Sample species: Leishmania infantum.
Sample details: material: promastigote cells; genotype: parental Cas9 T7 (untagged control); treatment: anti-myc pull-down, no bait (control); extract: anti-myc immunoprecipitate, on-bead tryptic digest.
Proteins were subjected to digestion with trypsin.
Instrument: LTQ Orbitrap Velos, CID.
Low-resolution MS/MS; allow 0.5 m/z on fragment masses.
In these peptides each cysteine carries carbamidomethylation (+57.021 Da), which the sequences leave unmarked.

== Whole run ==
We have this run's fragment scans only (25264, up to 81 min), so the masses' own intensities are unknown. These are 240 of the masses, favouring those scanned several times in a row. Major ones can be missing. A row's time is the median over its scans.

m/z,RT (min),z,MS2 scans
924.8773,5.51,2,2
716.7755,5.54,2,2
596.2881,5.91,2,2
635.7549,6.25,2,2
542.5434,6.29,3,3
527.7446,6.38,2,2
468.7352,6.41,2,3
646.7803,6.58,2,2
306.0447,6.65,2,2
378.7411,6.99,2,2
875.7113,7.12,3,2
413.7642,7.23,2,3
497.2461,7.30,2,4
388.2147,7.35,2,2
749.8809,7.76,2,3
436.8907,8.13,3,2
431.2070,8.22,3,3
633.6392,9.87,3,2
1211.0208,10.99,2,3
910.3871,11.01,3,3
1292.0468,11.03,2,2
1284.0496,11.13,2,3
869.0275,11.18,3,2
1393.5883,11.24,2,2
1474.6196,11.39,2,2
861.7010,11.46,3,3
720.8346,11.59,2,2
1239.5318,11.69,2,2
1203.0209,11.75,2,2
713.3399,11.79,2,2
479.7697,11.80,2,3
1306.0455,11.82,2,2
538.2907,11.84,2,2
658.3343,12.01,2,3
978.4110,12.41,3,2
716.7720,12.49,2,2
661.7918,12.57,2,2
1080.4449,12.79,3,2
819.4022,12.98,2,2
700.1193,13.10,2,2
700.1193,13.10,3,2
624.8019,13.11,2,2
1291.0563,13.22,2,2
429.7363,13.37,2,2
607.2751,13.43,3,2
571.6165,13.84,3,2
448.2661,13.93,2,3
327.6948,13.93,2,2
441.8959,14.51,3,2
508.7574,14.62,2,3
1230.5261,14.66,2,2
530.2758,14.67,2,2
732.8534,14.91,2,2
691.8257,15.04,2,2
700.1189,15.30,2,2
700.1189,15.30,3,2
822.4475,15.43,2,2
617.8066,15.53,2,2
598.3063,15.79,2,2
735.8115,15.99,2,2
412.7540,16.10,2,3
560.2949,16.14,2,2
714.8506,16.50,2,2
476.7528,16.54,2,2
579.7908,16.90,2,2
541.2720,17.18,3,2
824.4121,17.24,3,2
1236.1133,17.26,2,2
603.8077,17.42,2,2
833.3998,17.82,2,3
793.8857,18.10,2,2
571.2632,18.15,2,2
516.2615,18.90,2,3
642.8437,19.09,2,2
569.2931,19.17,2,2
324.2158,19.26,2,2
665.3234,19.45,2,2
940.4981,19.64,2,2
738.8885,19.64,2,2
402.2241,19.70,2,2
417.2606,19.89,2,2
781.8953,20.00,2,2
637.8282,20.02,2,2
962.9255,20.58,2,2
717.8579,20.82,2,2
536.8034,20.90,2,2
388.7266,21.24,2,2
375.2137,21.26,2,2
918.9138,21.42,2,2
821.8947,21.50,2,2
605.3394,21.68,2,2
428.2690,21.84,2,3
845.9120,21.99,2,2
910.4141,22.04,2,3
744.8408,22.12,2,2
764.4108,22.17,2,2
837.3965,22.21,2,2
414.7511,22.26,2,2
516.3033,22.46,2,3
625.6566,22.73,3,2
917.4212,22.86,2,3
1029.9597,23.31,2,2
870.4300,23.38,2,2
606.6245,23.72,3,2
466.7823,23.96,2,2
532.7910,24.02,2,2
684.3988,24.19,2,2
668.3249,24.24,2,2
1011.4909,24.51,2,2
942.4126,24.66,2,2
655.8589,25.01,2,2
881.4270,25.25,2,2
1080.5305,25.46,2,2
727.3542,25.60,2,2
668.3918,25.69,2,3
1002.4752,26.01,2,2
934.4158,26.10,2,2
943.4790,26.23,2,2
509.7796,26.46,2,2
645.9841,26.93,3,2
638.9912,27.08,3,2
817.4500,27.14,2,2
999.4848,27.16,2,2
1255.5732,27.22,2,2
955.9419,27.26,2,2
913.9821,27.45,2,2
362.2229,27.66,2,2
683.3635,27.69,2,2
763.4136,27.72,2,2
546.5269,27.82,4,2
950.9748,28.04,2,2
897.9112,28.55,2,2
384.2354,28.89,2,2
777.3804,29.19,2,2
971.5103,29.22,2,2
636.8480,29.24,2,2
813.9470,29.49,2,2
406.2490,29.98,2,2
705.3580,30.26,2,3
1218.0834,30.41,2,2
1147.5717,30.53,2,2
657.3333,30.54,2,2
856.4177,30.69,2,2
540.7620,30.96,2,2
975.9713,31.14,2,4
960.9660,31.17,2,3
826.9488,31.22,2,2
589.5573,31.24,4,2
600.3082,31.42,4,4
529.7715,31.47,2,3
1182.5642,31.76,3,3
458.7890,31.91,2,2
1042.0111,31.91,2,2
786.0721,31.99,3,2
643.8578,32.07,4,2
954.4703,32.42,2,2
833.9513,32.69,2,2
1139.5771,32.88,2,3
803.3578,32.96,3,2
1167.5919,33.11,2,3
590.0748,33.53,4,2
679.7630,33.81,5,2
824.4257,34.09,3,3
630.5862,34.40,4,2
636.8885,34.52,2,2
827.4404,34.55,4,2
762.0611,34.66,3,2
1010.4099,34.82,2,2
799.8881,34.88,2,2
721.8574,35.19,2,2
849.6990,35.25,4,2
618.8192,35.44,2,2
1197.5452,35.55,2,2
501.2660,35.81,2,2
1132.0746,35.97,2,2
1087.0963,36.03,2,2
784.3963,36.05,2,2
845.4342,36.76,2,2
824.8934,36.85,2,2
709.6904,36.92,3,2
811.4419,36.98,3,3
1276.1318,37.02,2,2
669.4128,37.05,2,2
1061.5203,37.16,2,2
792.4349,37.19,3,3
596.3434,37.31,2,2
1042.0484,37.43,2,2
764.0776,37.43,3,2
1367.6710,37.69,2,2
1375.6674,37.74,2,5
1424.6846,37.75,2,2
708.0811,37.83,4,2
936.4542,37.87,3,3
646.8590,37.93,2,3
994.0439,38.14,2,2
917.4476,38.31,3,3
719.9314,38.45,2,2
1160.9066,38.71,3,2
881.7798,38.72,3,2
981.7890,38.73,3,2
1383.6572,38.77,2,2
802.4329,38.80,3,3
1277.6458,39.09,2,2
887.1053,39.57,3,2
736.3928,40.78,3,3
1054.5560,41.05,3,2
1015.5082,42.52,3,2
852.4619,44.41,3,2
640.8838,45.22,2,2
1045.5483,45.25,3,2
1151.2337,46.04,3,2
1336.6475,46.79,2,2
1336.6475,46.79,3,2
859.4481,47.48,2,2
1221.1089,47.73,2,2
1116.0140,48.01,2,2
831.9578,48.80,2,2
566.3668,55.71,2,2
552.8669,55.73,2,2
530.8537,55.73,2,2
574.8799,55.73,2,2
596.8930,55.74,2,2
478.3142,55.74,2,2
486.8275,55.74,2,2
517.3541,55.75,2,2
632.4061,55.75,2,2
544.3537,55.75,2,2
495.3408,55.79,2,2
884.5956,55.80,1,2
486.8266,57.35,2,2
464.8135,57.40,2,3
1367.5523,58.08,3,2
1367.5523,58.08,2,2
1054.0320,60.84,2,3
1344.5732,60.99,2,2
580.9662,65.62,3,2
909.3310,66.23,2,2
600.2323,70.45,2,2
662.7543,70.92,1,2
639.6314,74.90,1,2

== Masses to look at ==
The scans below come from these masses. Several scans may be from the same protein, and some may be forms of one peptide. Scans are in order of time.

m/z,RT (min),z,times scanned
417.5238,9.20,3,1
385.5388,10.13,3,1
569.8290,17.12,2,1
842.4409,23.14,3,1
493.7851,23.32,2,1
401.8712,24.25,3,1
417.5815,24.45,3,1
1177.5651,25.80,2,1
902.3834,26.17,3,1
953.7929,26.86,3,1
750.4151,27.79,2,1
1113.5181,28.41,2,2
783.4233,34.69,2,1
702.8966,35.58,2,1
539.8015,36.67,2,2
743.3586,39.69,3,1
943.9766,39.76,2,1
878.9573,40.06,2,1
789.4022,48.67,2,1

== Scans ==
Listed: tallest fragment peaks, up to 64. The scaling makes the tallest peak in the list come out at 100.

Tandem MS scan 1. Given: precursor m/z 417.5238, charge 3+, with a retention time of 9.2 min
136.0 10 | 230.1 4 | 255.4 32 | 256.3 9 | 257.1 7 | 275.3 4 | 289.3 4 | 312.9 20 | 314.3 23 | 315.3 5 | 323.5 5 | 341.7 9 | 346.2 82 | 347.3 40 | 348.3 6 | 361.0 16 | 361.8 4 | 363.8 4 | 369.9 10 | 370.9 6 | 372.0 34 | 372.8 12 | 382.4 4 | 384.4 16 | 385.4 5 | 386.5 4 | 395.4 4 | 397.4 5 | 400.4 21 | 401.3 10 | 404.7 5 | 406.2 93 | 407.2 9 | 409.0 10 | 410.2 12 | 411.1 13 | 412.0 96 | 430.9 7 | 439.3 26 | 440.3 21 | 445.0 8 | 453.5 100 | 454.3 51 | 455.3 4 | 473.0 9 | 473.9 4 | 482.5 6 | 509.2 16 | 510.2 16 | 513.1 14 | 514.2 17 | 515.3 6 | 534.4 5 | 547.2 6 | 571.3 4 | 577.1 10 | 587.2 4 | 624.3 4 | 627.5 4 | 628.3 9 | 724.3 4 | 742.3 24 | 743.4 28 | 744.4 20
Sequence: HFVEGGDYGNR (99%)
From: Putative 60S ribosomal protein L7 (LINJ_26_0150, A4I1V4)
Fragment matches: 136.0 (Imm-Y) | 255.4 (y4++) | 289.3 (y2) | 312.9 (y5++) | 314.3 (b6++) | 346.2 (y3) | 369.9 (y7++) | 372.0 (b7++) | 453.5 (b8++) | 509.2 (y4) | 513.1 (b4) | 624.3 (y5) | 627.5 (b6) | 724.3 (b7-H2O) | 742.3 (b7)

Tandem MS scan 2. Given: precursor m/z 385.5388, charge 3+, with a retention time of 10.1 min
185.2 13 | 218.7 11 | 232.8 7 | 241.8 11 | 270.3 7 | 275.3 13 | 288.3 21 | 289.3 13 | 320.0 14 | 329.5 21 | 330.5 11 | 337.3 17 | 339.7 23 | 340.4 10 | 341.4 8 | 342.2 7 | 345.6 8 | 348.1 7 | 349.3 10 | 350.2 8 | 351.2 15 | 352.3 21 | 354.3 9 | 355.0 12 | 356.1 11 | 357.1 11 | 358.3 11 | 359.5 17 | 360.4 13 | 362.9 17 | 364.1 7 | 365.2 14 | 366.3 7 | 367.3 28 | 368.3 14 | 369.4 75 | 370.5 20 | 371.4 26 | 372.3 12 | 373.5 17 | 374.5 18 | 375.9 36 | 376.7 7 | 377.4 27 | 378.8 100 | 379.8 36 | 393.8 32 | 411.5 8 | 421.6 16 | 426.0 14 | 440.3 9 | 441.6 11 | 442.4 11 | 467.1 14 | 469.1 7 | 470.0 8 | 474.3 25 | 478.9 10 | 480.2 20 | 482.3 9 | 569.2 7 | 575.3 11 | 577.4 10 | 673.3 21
Sequence: KCSAPELPPR (95%)
From: Flagellum_targeting_protein_kharon1_-_putative (LINF_360068400, A0A6L0XT61)
Fragment matches: 337.3 (b6++) | 348.1 (a3) | 355.0 (y6++) | 369.4 (y3) | 370.5 (y3 iso1) | 393.8 (b7++) | 482.3 (y4) | 673.3 (b6)

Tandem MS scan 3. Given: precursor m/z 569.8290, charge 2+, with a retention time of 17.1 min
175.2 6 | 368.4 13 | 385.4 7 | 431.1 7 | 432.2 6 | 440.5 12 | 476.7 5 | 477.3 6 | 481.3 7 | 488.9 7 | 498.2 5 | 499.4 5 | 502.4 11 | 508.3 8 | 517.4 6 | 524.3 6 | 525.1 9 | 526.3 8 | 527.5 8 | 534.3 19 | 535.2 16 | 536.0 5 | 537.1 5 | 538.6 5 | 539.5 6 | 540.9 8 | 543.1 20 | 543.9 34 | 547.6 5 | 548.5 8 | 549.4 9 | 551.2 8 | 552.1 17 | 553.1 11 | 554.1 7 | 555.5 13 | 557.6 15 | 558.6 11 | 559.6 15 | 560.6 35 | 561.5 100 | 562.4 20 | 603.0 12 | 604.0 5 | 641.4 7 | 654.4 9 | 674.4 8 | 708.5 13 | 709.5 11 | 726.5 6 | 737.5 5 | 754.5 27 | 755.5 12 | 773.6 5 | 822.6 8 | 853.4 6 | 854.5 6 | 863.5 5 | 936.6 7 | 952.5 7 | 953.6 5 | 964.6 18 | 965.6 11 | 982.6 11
Sequence: RCNPILPLR (98%)
From: Small ribosomal subunit protein eS1B (LinJ35.0510, A4IAU1) (or a close relative)
Fragment matches: 175.2 (y1) | 368.4 (y3-NH3) | 385.4 (y3) | 431.1 (b3) | 560.6 (parent-H2O++) | 641.4 (b5) | 708.5 (y6) | 726.5 (a6) | 737.5 (b6-NH3) | 754.5 (b6) | 755.5 (b6 iso1) | 822.6 (y7) | 936.6 (a8) | 964.6 (b8) | 965.6 (b8 iso1) | 982.6 (y8)

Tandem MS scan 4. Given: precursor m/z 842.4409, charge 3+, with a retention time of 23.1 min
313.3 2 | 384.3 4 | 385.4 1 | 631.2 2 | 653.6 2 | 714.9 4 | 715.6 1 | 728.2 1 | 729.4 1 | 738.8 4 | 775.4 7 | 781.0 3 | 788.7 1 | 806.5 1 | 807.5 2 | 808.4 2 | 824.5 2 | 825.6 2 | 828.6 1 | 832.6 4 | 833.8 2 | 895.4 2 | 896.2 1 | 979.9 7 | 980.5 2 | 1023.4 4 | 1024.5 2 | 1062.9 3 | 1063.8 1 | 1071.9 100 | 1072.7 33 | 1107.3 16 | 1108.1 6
Sequence: LAQAPSPALPTSSSVASAHTTNAFAK (60%)
From: Hypothetical_protein_-_conserved (LINF_160014100, A0A6L0WXU6), if the peptide is right
Fragment matches: 384.3 (b4) | 385.4 (b4 iso1) | 714.9 (y22+++) | 895.4 (y18++) | 1023.4 (y21++) | 1071.9 (y22++) | 1107.3 (y23++)

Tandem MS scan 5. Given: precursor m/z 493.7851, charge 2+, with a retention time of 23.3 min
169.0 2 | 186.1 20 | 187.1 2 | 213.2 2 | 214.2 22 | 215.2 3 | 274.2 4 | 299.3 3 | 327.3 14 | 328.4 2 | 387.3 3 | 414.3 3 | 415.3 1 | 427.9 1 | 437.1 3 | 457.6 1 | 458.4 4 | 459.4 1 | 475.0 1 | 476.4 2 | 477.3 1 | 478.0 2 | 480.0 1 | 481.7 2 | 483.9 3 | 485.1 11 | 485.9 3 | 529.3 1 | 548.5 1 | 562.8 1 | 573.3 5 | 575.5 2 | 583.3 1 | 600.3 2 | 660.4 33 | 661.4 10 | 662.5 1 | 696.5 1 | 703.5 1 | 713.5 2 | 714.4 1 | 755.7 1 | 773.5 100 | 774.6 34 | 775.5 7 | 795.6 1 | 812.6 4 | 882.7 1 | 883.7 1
Sequence: NVLSDALVR (99%)
From: Small ribosomal subunit protein eS1B (LinJ35.0510, A4IAU1) (or a close relative)
Fragment matches: 186.1 (a2) | 214.2 (b2) | 274.2 (y2) | 299.3 (a3) | 327.3 (b3) | 387.3 (y3) | 414.3 (b4) | 415.3 (b4 iso1) | 458.4 (y4) | 459.4 (y4 iso1) | 485.1 (parent-H2O++) | 573.3 (y5) | 660.4 (y6) | 661.4 (y6 iso1) | 713.5 (b7) | 714.4 (b7 iso1) | 773.5 (y7) | 774.6 (y7 iso1) | 812.6 (b8)

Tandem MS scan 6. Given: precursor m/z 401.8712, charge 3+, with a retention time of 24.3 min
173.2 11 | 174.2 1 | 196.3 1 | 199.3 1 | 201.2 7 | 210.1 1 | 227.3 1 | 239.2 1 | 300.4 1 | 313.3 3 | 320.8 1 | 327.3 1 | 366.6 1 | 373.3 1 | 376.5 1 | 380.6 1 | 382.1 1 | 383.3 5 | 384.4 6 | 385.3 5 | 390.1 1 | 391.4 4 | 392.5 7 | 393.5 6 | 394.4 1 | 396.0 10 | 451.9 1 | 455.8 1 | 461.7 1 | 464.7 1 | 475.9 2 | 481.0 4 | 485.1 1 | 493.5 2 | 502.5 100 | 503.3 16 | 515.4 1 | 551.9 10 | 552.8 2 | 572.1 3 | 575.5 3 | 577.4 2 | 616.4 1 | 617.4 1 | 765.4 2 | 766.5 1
Sequence: TVTHGMWPFK (99%)
From: Putative 60S ribosomal protein L7 (LINJ_26_0150, A4I1V4)
Fragment matches: 173.2 (a2) | 201.2 (b2) | 383.3 (y6++) | 391.4 (y3) | 396.0 (parent-H2O+++) | 502.5 (y8++) | 551.9 (y9++) | 577.4 (y4)

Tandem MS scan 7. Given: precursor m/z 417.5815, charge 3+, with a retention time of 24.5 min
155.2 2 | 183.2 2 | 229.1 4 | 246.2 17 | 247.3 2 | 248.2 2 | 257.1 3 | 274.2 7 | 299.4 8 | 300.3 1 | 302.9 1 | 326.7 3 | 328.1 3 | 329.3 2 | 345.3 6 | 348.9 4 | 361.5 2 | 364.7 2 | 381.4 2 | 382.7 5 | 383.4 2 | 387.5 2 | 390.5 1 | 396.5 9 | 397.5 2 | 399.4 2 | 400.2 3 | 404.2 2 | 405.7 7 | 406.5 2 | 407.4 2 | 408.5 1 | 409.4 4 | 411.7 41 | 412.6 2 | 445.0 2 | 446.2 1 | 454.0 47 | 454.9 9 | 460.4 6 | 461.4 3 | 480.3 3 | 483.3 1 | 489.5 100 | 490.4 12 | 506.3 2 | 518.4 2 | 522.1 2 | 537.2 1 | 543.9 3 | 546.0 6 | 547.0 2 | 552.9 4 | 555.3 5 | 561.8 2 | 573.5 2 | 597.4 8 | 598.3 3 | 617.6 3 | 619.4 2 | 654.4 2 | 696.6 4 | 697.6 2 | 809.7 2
Sequence: CLAPIVHVLTK (99%)
From: Glyceraldehyde-3-phosphate dehydrogenase (LINF_300035000, A0A6L0XK54)
Fragment matches: 246.2 (a2) | 274.2 (b2) | 299.4 (y5++) | 345.3 (b3) | 348.9 (y6++) | 361.5 (y3) | 396.5 (b7++ or y7-H2O++) | 411.7 (parent-H2O+++) | 454.0 (y8++) | 460.4 (y4) | 489.5 (y9++) | 546.0 (y10++) | 552.9 (b10++) | 555.3 (b5) | 597.4 (y5) | 598.3 (y5 iso1) | 696.6 (y6) | 697.6 (y6 iso1)

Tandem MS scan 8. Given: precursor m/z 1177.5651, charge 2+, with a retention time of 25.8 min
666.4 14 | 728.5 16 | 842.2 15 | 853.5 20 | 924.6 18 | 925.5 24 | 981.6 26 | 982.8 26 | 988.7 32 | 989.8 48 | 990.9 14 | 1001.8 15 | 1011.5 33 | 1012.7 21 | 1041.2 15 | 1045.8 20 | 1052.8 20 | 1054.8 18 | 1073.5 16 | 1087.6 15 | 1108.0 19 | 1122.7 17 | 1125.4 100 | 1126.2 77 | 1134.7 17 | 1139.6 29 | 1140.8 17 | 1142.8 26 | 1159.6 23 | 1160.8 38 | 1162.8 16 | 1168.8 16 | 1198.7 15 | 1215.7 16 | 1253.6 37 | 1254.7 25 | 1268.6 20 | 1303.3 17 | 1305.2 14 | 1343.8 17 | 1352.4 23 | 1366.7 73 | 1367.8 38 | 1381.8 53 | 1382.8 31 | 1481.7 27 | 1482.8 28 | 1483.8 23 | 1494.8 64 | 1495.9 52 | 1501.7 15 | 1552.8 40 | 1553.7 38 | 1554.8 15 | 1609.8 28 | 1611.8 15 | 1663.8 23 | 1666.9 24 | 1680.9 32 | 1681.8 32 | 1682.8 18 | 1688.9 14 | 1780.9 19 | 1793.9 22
Sequence: VFEANLADLNQSAGEEEAYRK (99%)
From: Small ribosomal subunit protein eS1B (LinJ35.0510, A4IAU1) (or a close relative)
Fragment matches: 666.4 (y5) | 728.5 (b7-NH3) | 924.6 (y7) | 981.6 (y8) | 1054.8 (y19++) | 1087.6 (b10) | 1139.6 (y10) | 1168.8 (parent-H2O++) | 1198.7 (b11-NH3) | 1215.7 (b11) | 1381.8 (y12) | 1382.8 (y12 iso1) | 1494.8 (y13) | 1495.9 (y13 iso1) | 1609.8 (y14) | 1663.8 (y15-NH3) | 1680.9 (y15) | 1681.8 (y15 iso1) | 1688.9 (b16) | 1793.9 (y16)

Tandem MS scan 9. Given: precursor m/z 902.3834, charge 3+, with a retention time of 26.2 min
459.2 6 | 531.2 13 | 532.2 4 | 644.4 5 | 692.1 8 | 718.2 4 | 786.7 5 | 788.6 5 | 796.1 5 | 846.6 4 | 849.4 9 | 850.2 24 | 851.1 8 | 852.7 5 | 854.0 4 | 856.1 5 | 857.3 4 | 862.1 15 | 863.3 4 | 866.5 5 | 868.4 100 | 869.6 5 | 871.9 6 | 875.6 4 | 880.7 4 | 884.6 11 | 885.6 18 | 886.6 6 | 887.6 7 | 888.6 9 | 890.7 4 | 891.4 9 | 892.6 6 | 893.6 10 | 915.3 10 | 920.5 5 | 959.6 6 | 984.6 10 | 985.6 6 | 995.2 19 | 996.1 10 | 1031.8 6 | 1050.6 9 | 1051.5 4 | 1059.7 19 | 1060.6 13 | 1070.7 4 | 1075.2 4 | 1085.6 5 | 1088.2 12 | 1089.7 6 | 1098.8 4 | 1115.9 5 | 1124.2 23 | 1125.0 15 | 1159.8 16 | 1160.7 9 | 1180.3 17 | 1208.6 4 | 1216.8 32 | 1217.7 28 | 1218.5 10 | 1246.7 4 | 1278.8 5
Sequence: CLNAEECPYWHCTPNEIPVCR (99%)
From: HIT_zinc_finger/Zinc_finger_C-x8-C-x5-C-x3-H_type _(And_similar)_-_putative (LINF_280008900, A0A6L0XJR0)
Fragment matches: 459.2 (b4) | 531.2 (y4) | 532.2 (y4 iso1) | 644.4 (y5) | 692.1 (y11++) | 849.4 (y20+++ or a7) | 866.5 (y13++) | 887.6 (y7) | 915.3 (y14++) | 984.6 (y8) | 985.6 (y8 iso1) | 995.2 (y15++) | 1050.6 (y16-H2O++) | 1059.7 (y16++) | 1085.6 (y9) | 1088.2 (b17++) | 1124.2 (y17++) | 1159.8 (y18++) | 1216.8 (y19++)

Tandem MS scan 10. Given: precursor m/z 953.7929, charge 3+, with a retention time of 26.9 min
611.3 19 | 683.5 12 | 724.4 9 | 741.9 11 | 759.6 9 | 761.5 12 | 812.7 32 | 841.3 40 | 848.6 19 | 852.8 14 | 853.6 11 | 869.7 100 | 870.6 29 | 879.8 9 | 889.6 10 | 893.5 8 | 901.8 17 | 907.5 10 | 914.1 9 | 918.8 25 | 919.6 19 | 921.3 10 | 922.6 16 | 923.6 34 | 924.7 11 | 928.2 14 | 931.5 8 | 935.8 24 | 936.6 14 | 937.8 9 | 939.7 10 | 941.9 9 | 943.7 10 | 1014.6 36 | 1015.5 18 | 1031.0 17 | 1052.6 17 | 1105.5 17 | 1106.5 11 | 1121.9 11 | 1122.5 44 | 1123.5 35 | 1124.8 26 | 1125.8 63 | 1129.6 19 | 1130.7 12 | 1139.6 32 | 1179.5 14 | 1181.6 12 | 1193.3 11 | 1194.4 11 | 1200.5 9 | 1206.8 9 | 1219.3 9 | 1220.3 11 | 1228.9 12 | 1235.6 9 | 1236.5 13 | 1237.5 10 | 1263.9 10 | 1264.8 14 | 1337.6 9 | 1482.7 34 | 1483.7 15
Sequence: VANYYPEDAVGGPPASAADPSAAAAAAASAR (90%)
From: Dihydrolipoamide_acetyltransferase_precursorlike_ protein (LINF_210011100, A0A6L0XCE5)
Fragment matches: 611.3 (b5) | 759.6 (y9) | 812.7 (y19++) | 841.3 (y20++) | 869.7 (y21++) | 923.6 (b19++) | 1014.6 (y12) | 1105.5 (b10-NH3) | 1106.5 (b10-NH3 iso1) | 1122.5 (b10) | 1123.5 (b10 iso1) | 1129.6 (y13) | 1130.7 (y13 iso1) | 1179.5 (b11) | 1193.3 (b26++) | 1200.5 (y14) | 1206.8 (y27++) | 1228.9 (b27++) | 1236.5 (b12) | 1237.5 (b12 iso1)

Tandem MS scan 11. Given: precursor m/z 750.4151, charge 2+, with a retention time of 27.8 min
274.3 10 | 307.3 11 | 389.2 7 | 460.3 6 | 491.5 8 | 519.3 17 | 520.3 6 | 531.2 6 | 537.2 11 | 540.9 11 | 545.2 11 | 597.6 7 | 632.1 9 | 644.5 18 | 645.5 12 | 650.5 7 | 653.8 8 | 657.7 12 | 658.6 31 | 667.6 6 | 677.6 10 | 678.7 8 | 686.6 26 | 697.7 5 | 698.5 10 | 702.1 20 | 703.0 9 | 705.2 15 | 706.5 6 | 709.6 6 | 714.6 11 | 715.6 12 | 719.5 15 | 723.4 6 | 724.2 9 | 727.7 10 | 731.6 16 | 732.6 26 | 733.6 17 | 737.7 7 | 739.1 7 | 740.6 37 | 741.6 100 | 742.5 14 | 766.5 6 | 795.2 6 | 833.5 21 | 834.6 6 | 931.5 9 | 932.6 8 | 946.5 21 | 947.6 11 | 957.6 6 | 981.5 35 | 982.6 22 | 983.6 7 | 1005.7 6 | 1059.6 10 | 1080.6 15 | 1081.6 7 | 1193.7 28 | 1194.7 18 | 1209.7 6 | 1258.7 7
Sequence: QLAQLLNSTAADVR (99%)
From: Carbamoyl phosphate synthase arginine-specific large chain (LINF_160011200, A0A6L0WXK5)
Fragment matches: 274.3 (y2) | 389.2 (y3) | 460.3 (y4) | 531.2 (y5) | 537.2 (b5-NH3) | 632.1 (y6) | 650.5 (b6-NH3) | 667.6 (b6) | 686.6 (y13++) | 719.5 (y7) | 741.6 (parent-H2O++) | 833.5 (y8) | 834.6 (y8 iso1) | 946.5 (y9) | 947.6 (y9 iso1) | 1059.6 (y10) | 1209.7 (b12-NH3) | 1258.7 (y12)

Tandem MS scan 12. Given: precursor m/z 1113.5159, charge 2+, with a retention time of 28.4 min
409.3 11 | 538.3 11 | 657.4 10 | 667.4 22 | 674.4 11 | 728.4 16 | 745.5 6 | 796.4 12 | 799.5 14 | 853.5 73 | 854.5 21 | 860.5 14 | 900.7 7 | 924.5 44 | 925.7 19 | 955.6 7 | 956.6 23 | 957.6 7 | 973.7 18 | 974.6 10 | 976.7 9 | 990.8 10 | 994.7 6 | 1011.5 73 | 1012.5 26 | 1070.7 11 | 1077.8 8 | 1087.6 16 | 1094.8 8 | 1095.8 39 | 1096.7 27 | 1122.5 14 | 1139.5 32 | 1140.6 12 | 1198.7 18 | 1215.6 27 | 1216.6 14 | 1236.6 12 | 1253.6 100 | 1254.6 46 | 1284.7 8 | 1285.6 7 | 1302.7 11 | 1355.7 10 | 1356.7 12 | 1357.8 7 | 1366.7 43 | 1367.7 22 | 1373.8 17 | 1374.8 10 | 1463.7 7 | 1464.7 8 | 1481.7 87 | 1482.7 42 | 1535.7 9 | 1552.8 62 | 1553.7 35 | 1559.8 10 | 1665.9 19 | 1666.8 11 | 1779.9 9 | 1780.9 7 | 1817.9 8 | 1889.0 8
Relative to scan 8, the neutral mass is about 128.10 Da lighter. Shared peaks include that scan's b10 and b11. Moved by the same mass: that scan's y5 to 538.3 (y4 here), y7 to 796.4 (y6 here), y8 to 853.5 (y7 here), y10 to 1011.5 (y9 here), y12 to 1253.6 (y11 here).
Sequence: VFEANLADLNQSAGEEEAYR (99%)
From: Small ribosomal subunit protein eS1B (LinJ35.0510, A4IAU1) (or a close relative)
Fragment matches: 409.3 (y3) | 538.3 (y4) | 657.4 (b6-NH3) | 667.4 (y5) | 674.4 (b6) | 728.4 (b7-NH3) | 745.5 (b7) | 796.4 (y6) | 853.5 (y7) | 854.5 (y7 iso1) | 860.5 (b8) | 924.5 (y8) | 925.7 (y8 iso1) | 955.6 (b9-H2O) | 956.6 (b9-NH3) | 957.6 (b9-NH3 iso1) | 973.7 (b9) | 974.6 (b9 iso1) | 990.8 (y18++) | 1011.5 (y9) | 1012.5 (y9 iso1) | 1070.7 (b10-NH3) | 1087.6 (b10) | 1122.5 (y10-NH3) | 1139.5 (y10) | 1140.6 (y10 iso1) | 1198.7 (b11-NH3) | 1215.6 (b11) | 1216.6 (b11 iso1) | 1236.6 (y11-NH3) | 1253.6 (y11) | 1254.6 (y11 iso1) | 1284.7 (b12-H2O) | 1302.7 (b12) | 1355.7 (b13-H2O) | 1356.7 (b13-NH3) | 1357.8 (b13-NH3 iso1) | 1366.7 (y12) | 1367.7 (y12 iso1) | 1373.8 (b13) | 1374.8 (b13 iso1) | 1463.7 (y13-H2O) | 1464.7 (y13-NH3) | 1481.7 (y13) | 1482.7 (y13 iso1) | 1535.7 (y14-NH3) | 1552.8 (y14) | 1553.7 (y14 iso1) | 1559.8 (b15) | 1665.9 (y15) | 1666.8 (y15 iso1) | 1779.9 (y16) | 1780.9 (y16 iso1) | 1817.9 (b17) | 1889.0 (b18)

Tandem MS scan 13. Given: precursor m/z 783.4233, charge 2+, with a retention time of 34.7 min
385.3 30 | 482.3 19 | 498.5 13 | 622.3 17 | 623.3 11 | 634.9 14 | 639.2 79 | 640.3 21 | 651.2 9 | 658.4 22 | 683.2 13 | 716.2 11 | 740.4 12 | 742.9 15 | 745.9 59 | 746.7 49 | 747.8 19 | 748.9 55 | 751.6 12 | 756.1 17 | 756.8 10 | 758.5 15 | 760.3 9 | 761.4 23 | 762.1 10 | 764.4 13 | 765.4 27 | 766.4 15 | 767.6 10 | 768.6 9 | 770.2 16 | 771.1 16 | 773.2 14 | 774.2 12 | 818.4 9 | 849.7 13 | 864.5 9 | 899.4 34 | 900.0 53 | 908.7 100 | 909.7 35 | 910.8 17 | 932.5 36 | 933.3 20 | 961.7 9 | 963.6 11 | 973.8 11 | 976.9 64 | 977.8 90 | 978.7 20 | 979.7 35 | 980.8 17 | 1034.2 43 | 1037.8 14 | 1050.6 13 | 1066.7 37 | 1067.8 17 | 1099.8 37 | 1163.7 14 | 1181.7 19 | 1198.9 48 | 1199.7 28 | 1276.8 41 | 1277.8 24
Sequence: ECPLSAPAELLPLR (99%)
From: HIT_zinc_finger/Zinc_finger_C-x8-C-x5-C-x3-H_type _(And_similar)_-_putative (LINF_280008900, A0A6L0XJR0)
Fragment matches: 385.3 (y3) | 482.3 (b4-H2O) | 498.5 (y4) | 639.2 (y12++) | 658.4 (b6) | 740.4 (y6) | 908.7 (y8) | 909.7 (y8 iso1) | 979.7 (y9) | 980.8 (y9 iso1) | 1050.6 (b10-H2O) | 1066.7 (y10) | 1067.8 (y10 iso1) | 1163.7 (b11-H2O) | 1181.7 (b11) | 1276.8 (y12) | 1277.8 (y12 iso1)

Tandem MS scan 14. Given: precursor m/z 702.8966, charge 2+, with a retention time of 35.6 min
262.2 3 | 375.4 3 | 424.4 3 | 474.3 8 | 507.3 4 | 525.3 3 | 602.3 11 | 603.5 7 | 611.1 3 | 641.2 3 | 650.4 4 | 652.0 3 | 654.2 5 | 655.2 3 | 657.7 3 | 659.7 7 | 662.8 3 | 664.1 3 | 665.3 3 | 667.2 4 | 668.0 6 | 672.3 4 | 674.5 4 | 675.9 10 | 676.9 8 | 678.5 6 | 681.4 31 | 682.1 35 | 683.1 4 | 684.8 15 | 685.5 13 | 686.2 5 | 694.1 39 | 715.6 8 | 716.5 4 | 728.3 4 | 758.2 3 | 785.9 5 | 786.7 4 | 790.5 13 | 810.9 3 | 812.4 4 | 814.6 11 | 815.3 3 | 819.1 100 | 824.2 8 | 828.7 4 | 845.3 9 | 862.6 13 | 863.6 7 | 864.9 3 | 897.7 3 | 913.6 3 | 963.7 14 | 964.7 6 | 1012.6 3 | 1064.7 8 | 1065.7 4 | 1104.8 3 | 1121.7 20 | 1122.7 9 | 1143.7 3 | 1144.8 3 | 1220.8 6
Sequence: SPVGTTFLQVLSR (99%)
From: very-long-chain (3R)-3-hydroxyacyl-CoA dehydratase (LINF_050007700, A0A6L0WJZ5)
Fragment matches: 262.2 (y2) | 375.4 (y3) | 424.4 (b5-H2O) | 474.3 (y4) | 525.3 (b6-H2O) | 602.3 (y5 or y11-H2O++) | 672.3 (b7-H2O) | 694.1 (parent-H2O++) | 715.6 (y6) | 716.5 (y6 iso1) | 862.6 (y7) | 863.6 (y7 iso1) | 913.6 (b9-H2O) | 963.7 (y8) | 964.7 (y8 iso1) | 1012.6 (b10-H2O) | 1064.7 (y9) | 1065.7 (y9 iso1) | 1121.7 (y10) | 1122.7 (y10 iso1) | 1143.7 (b11) | 1220.8 (y11)

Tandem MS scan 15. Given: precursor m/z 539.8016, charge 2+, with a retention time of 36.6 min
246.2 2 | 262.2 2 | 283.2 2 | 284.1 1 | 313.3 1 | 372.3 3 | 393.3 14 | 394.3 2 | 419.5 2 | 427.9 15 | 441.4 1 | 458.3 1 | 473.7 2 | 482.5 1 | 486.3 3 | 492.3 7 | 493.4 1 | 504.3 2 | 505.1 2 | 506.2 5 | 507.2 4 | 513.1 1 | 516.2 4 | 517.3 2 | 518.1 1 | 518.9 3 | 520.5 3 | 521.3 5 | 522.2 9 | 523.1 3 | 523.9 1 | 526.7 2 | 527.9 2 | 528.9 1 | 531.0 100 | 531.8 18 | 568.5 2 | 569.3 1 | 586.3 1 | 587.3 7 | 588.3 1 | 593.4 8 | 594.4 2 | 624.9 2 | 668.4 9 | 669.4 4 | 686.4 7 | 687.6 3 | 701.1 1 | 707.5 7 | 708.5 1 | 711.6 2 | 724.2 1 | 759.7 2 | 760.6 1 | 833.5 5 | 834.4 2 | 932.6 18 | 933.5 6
Sequence: (pyro)-QIFNTVFVK (99%)
From: Putative 60S ribosomal protein L7 (LINJ_26_0150, A4I1V4)
Fragment matches: 246.2 (y2) | 372.3 (b3) | 393.3 (y3) | 394.3 (y3 iso1) | 427.9 (y7++) | 486.3 (b4) | 492.3 (y4) | 493.4 (y4 iso1) | 531.0 (parent-H2O++) | 587.3 (b5) | 588.3 (b5 iso1) | 593.4 (y5) | 594.4 (y5 iso1) | 668.4 (b6-H2O) | 686.4 (b6) | 687.6 (b6 iso1) | 707.5 (y6) | 708.5 (y6 iso1) | 833.5 (b7) | 834.4 (b7 iso1) | 932.6 (b8) | 933.5 (b8 iso1)

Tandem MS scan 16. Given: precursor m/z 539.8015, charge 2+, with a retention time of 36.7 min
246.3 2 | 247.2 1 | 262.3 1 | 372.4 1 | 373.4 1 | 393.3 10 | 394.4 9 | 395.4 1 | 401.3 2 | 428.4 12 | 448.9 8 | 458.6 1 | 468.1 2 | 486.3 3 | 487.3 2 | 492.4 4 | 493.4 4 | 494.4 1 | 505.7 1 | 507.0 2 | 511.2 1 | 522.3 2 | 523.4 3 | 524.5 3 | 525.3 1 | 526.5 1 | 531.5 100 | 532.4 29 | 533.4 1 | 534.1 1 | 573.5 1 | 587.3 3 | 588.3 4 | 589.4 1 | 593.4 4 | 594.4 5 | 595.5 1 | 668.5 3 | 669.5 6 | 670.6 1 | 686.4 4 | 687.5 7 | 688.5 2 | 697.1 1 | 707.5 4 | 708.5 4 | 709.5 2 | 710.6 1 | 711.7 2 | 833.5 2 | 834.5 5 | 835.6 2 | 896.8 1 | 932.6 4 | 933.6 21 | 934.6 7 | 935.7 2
Same precursor as scan 15 and at about the same time. The peaks in common include scan 15's b5, b6, b8, y2, y3, y4, y5 and y6.
Sequence: (pyro)-QIFNTVFVK (99%)
From: Putative 60S ribosomal protein L7 (LINJ_26_0150, A4I1V4)
Fragment matches: 246.3 (y2) | 393.3 (y3) | 486.3 (b4) | 492.4 (y4) | 587.3 (b5) | 593.4 (y5) | 668.5 (b6-H2O) | 669.5 (b6-NH3) | 670.6 (b6-NH3 iso1) | 686.4 (b6) | 707.5 (y6) | 932.6 (b8)

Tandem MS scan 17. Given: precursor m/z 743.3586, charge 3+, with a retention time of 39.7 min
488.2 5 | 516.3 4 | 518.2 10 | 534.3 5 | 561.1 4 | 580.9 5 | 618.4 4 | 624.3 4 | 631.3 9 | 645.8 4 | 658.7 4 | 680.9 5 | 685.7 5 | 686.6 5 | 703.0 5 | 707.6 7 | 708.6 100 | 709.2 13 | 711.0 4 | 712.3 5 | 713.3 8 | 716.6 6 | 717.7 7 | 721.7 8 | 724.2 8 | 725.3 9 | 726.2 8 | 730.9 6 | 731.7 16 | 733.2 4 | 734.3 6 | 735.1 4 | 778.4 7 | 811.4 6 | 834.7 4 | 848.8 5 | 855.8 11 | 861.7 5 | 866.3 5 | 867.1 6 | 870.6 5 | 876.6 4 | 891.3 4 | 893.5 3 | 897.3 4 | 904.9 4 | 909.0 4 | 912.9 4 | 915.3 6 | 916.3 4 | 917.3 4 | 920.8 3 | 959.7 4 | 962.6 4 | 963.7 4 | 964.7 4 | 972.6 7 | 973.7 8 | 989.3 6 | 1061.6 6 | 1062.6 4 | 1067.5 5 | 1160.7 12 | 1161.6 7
Sequence: GILGFTDDELVSSDFINDNR as its M+1 isotope (90%)
From: Glyceraldehyde-3-phosphate dehydrogenase (LINF_300035000, A0A6L0XK54)
Fragment matches: 488.2 (b5) | 518.2 (y4) | 631.3 (y5) | 725.3 (b14++) | 778.4 (y6) | 855.8 (b16++) | 893.5 (y7) | 1061.6 (b10) | 1062.6 (b10 iso1) | 1067.5 (y9) | 1160.7 (b11) | 1161.6 (b11 iso1)

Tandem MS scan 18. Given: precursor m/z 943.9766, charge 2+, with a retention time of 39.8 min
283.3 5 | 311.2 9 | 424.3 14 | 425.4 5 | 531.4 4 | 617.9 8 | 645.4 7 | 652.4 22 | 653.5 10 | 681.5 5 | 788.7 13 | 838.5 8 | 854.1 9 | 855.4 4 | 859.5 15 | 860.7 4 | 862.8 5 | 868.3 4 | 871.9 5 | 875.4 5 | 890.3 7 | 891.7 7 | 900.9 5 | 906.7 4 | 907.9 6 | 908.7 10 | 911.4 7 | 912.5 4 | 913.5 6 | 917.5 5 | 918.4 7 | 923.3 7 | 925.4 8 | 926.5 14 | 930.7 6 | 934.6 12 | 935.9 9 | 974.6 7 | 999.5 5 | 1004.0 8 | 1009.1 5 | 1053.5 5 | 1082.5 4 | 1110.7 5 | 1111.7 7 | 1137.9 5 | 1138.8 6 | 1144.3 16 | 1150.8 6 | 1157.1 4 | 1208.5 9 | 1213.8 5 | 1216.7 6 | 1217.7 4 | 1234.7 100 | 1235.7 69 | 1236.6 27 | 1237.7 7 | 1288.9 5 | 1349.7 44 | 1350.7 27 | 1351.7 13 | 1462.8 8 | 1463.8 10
Sequence: YFLLDPYDTLNENLR as its M+1 isotope (99%)
From: HIT_zinc_finger/Zinc_finger_C-x8-C-x5-C-x3-H_type _(And_similar)_-_putative (LINF_280008900, A0A6L0XJR0)
Fragment matches: 283.3 (a2) | 311.2 (b2) | 424.3 (b3) | 425.4 (b3 iso1) | 531.4 (y4) | 617.9 (y10++) | 645.4 (y5) | 652.4 (b5) | 653.5 (b5 iso1) | 788.7 (y13++) | 859.5 (y7) | 860.7 (y7 iso1) | 912.5 (b7) | 934.6 (parent-H2O++) | 974.6 (y8) | 999.5 (a8) | 1110.7 (b9-H2O) | 1216.7 (y10-H2O) | 1234.7 (y10) | 1235.7 (y10 iso1) | 1349.7 (y11) | 1350.7 (y11 iso1) | 1462.8 (y12)

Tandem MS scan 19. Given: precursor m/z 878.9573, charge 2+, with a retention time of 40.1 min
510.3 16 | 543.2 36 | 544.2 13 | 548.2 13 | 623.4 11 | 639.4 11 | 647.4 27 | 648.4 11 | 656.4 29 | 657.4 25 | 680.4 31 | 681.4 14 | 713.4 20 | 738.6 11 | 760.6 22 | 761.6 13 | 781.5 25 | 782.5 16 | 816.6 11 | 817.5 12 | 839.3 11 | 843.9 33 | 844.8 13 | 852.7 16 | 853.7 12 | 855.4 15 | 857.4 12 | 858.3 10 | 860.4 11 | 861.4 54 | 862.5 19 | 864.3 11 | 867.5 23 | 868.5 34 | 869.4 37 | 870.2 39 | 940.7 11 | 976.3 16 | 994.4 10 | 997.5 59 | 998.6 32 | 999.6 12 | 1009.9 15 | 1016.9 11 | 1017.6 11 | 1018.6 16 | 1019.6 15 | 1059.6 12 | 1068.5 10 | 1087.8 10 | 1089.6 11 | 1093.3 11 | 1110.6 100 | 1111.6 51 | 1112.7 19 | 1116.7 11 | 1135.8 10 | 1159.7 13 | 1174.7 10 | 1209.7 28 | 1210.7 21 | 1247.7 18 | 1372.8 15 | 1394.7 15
Sequence: LGVDYVIESTGLFTDK (99%)
From: Glyceraldehyde-3-phosphate dehydrogenase (LINF_300035000, A0A6L0XK54)
Fragment matches: 510.3 (y4) | 548.2 (b5) | 623.4 (y5) | 647.4 (b6) | 648.4 (b6 iso1) | 680.4 (y6) | 681.4 (y6 iso1) | 760.6 (b7) | 761.6 (b7 iso1) | 781.5 (y7) | 782.5 (y7 iso1) | 868.5 (y8) | 870.2 (parent-H2O++) | 997.5 (y9) | 998.6 (y9 iso1) | 1059.6 (b10-H2O) | 1110.6 (y10) | 1111.6 (y10 iso1) | 1116.7 (b11-H2O) | 1209.7 (y11) | 1210.7 (y11 iso1) | 1247.7 (b12) | 1372.8 (y12) | 1394.7 (b13)

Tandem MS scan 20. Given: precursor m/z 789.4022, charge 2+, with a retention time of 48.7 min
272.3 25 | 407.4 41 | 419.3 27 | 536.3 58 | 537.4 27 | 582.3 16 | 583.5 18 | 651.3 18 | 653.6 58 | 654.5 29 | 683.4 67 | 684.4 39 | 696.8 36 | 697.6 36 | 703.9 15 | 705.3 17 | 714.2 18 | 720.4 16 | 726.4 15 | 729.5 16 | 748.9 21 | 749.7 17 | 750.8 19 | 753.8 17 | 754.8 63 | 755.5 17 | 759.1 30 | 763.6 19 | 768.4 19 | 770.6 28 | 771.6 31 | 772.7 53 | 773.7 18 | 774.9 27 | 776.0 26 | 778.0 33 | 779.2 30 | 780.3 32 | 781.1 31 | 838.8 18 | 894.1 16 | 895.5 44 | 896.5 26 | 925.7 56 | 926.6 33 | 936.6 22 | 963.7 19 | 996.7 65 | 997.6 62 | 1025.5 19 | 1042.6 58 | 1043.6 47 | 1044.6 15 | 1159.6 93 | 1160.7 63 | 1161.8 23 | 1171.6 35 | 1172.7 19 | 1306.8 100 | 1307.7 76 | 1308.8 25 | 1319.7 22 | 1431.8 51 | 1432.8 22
Sequence: DGVFYAELFEFLK (99%)
From: 40S ribosomal protein S3 (LINF_150017600, A0A6L0WV50)
Fragment matches: 272.3 (b3) | 407.4 (y3) | 419.3 (b4) | 536.3 (y4) | 537.4 (y4 iso1) | 582.3 (b5) | 683.4 (y5) | 684.4 (y5 iso1) | 780.3 (parent-H2O++) | 895.5 (b8) | 896.5 (b8 iso1) | 925.7 (y7) | 926.6 (y7 iso1) | 996.7 (y8) | 1042.6 (b9) | 1043.6 (b9 iso1) | 1159.6 (y9) | 1160.7 (y9 iso1) | 1171.6 (b10) | 1172.7 (b10 iso1) | 1306.8 (y10) | 1307.7 (y10 iso1) | 1431.8 (b12) | 1432.8 (b12 iso1)

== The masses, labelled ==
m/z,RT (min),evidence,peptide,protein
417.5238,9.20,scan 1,HFVEGGDYGNR,Putative 60S ribosomal protein L7 (A4I1V4)
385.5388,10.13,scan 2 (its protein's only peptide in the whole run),KCSAPELPPR,Flagellum_targeting_protein_kharon1_-_putative (A0A6L0XT61) (rests on one peptide)
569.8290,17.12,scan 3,RCNPILPLR,LinJ35.0510 (or a close relative)
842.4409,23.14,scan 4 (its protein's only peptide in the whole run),LAQAPSPALPTSSSVASAHTTNAFAK (uncertain),"Hypothetical_protein_-_conserved (A0A6L0WXU6), if the peptide is right (rests on one peptide)"
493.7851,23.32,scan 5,NVLSDALVR,LinJ35.0510 (or a close relative)
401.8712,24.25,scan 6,TVTHGMWPFK,Putative 60S ribosomal protein L7 (A4I1V4)
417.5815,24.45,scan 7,CLAPIVHVLTK,Glyceraldehyde-3-phosphate dehydrogenase (A0A6L0XK54)
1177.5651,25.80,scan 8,VFEANLADLNQSAGEEEAYRK,LinJ35.0510 (or a close relative)
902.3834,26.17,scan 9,CLNAEECPYWHCTPNEIPVCR,HIT_zinc_finger/Zinc_finger_C-x8-C-x5-C-x3-H_type _(And_similar)_-_putative (A0A6L0XJR0)
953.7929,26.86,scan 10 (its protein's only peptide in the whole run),VANYYPEDAVGGPPASAADPSAAAAAAASAR,Dihydrolipoamide_acetyltransferase_precursorlike_ protein (A0A6L0XCE5) (rests on one peptide)
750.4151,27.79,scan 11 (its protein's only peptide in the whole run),QLAQLLNSTAADVR,Carbamoyl phosphate synthase arginine-specific large chain (A0A6L0WXK5) (rests on one peptide)
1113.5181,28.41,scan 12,VFEANLADLNQSAGEEEAYR,LinJ35.0510 (or a close relative)
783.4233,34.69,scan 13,ECPLSAPAELLPLR,HIT_zinc_finger/Zinc_finger_C-x8-C-x5-C-x3-H_type _(And_similar)_-_putative (A0A6L0XJR0)
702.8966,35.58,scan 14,SPVGTTFLQVLSR,very-long-chain (3R)-3-hydroxyacyl-CoA dehydratase (A0A6L0WJZ5)
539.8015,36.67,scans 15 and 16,(pyro)-QIFNTVFVK,Putative 60S ribosomal protein L7 (A4I1V4)
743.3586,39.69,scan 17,GILGFTDDELVSSDFINDNR as its M+1 isotope,Glyceraldehyde-3-phosphate dehydrogenase (A0A6L0XK54)
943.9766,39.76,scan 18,YFLLDPYDTLNENLR as its M+1 isotope,HIT_zinc_finger/Zinc_finger_C-x8-C-x5-C-x3-H_type _(And_similar)_-_putative (A0A6L0XJR0)
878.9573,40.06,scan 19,LGVDYVIESTGLFTDK,Glyceraldehyde-3-phosphate dehydrogenase (A0A6L0XK54)
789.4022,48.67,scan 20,DGVFYAELFEFLK,40S ribosomal protein S3 (A0A6L0WV50)

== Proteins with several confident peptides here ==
- Scans 1, 6, 15 and 16: 3 peptides of Putative 60S ribosomal protein L7 (LINJ_26_0150, A4I1V4). These scans cover residues 139-147, 226-235 and 249-259 of its 271 residues.
- Scans 3, 5, 8 and 12: 4 peptides of Small ribosomal subunit protein eS1B (LinJ35.0510, A4IAU1). These scans cover residues 66-86 and 194-211 of its 264 residues. Each could also come from a close relative.
- Scans 7, 17 and 19: 3 peptides of Glyceraldehyde-3-phosphate dehydrogenase (LINF_300035000, A0A6L0XK54). These scans cover residues 103-118, 171-181 and 288-307 of its 361 residues.
- Scans 9, 13 and 18: 3 peptides of HIT_zinc_finger/Zinc_finger_C-x8-C-x5-C-x3-H_type _(And_similar)_-_putative (LINF_280008900, A0A6L0XJR0). These scans cover residues 380-393, 442-456 and 534-554 of its 633 residues.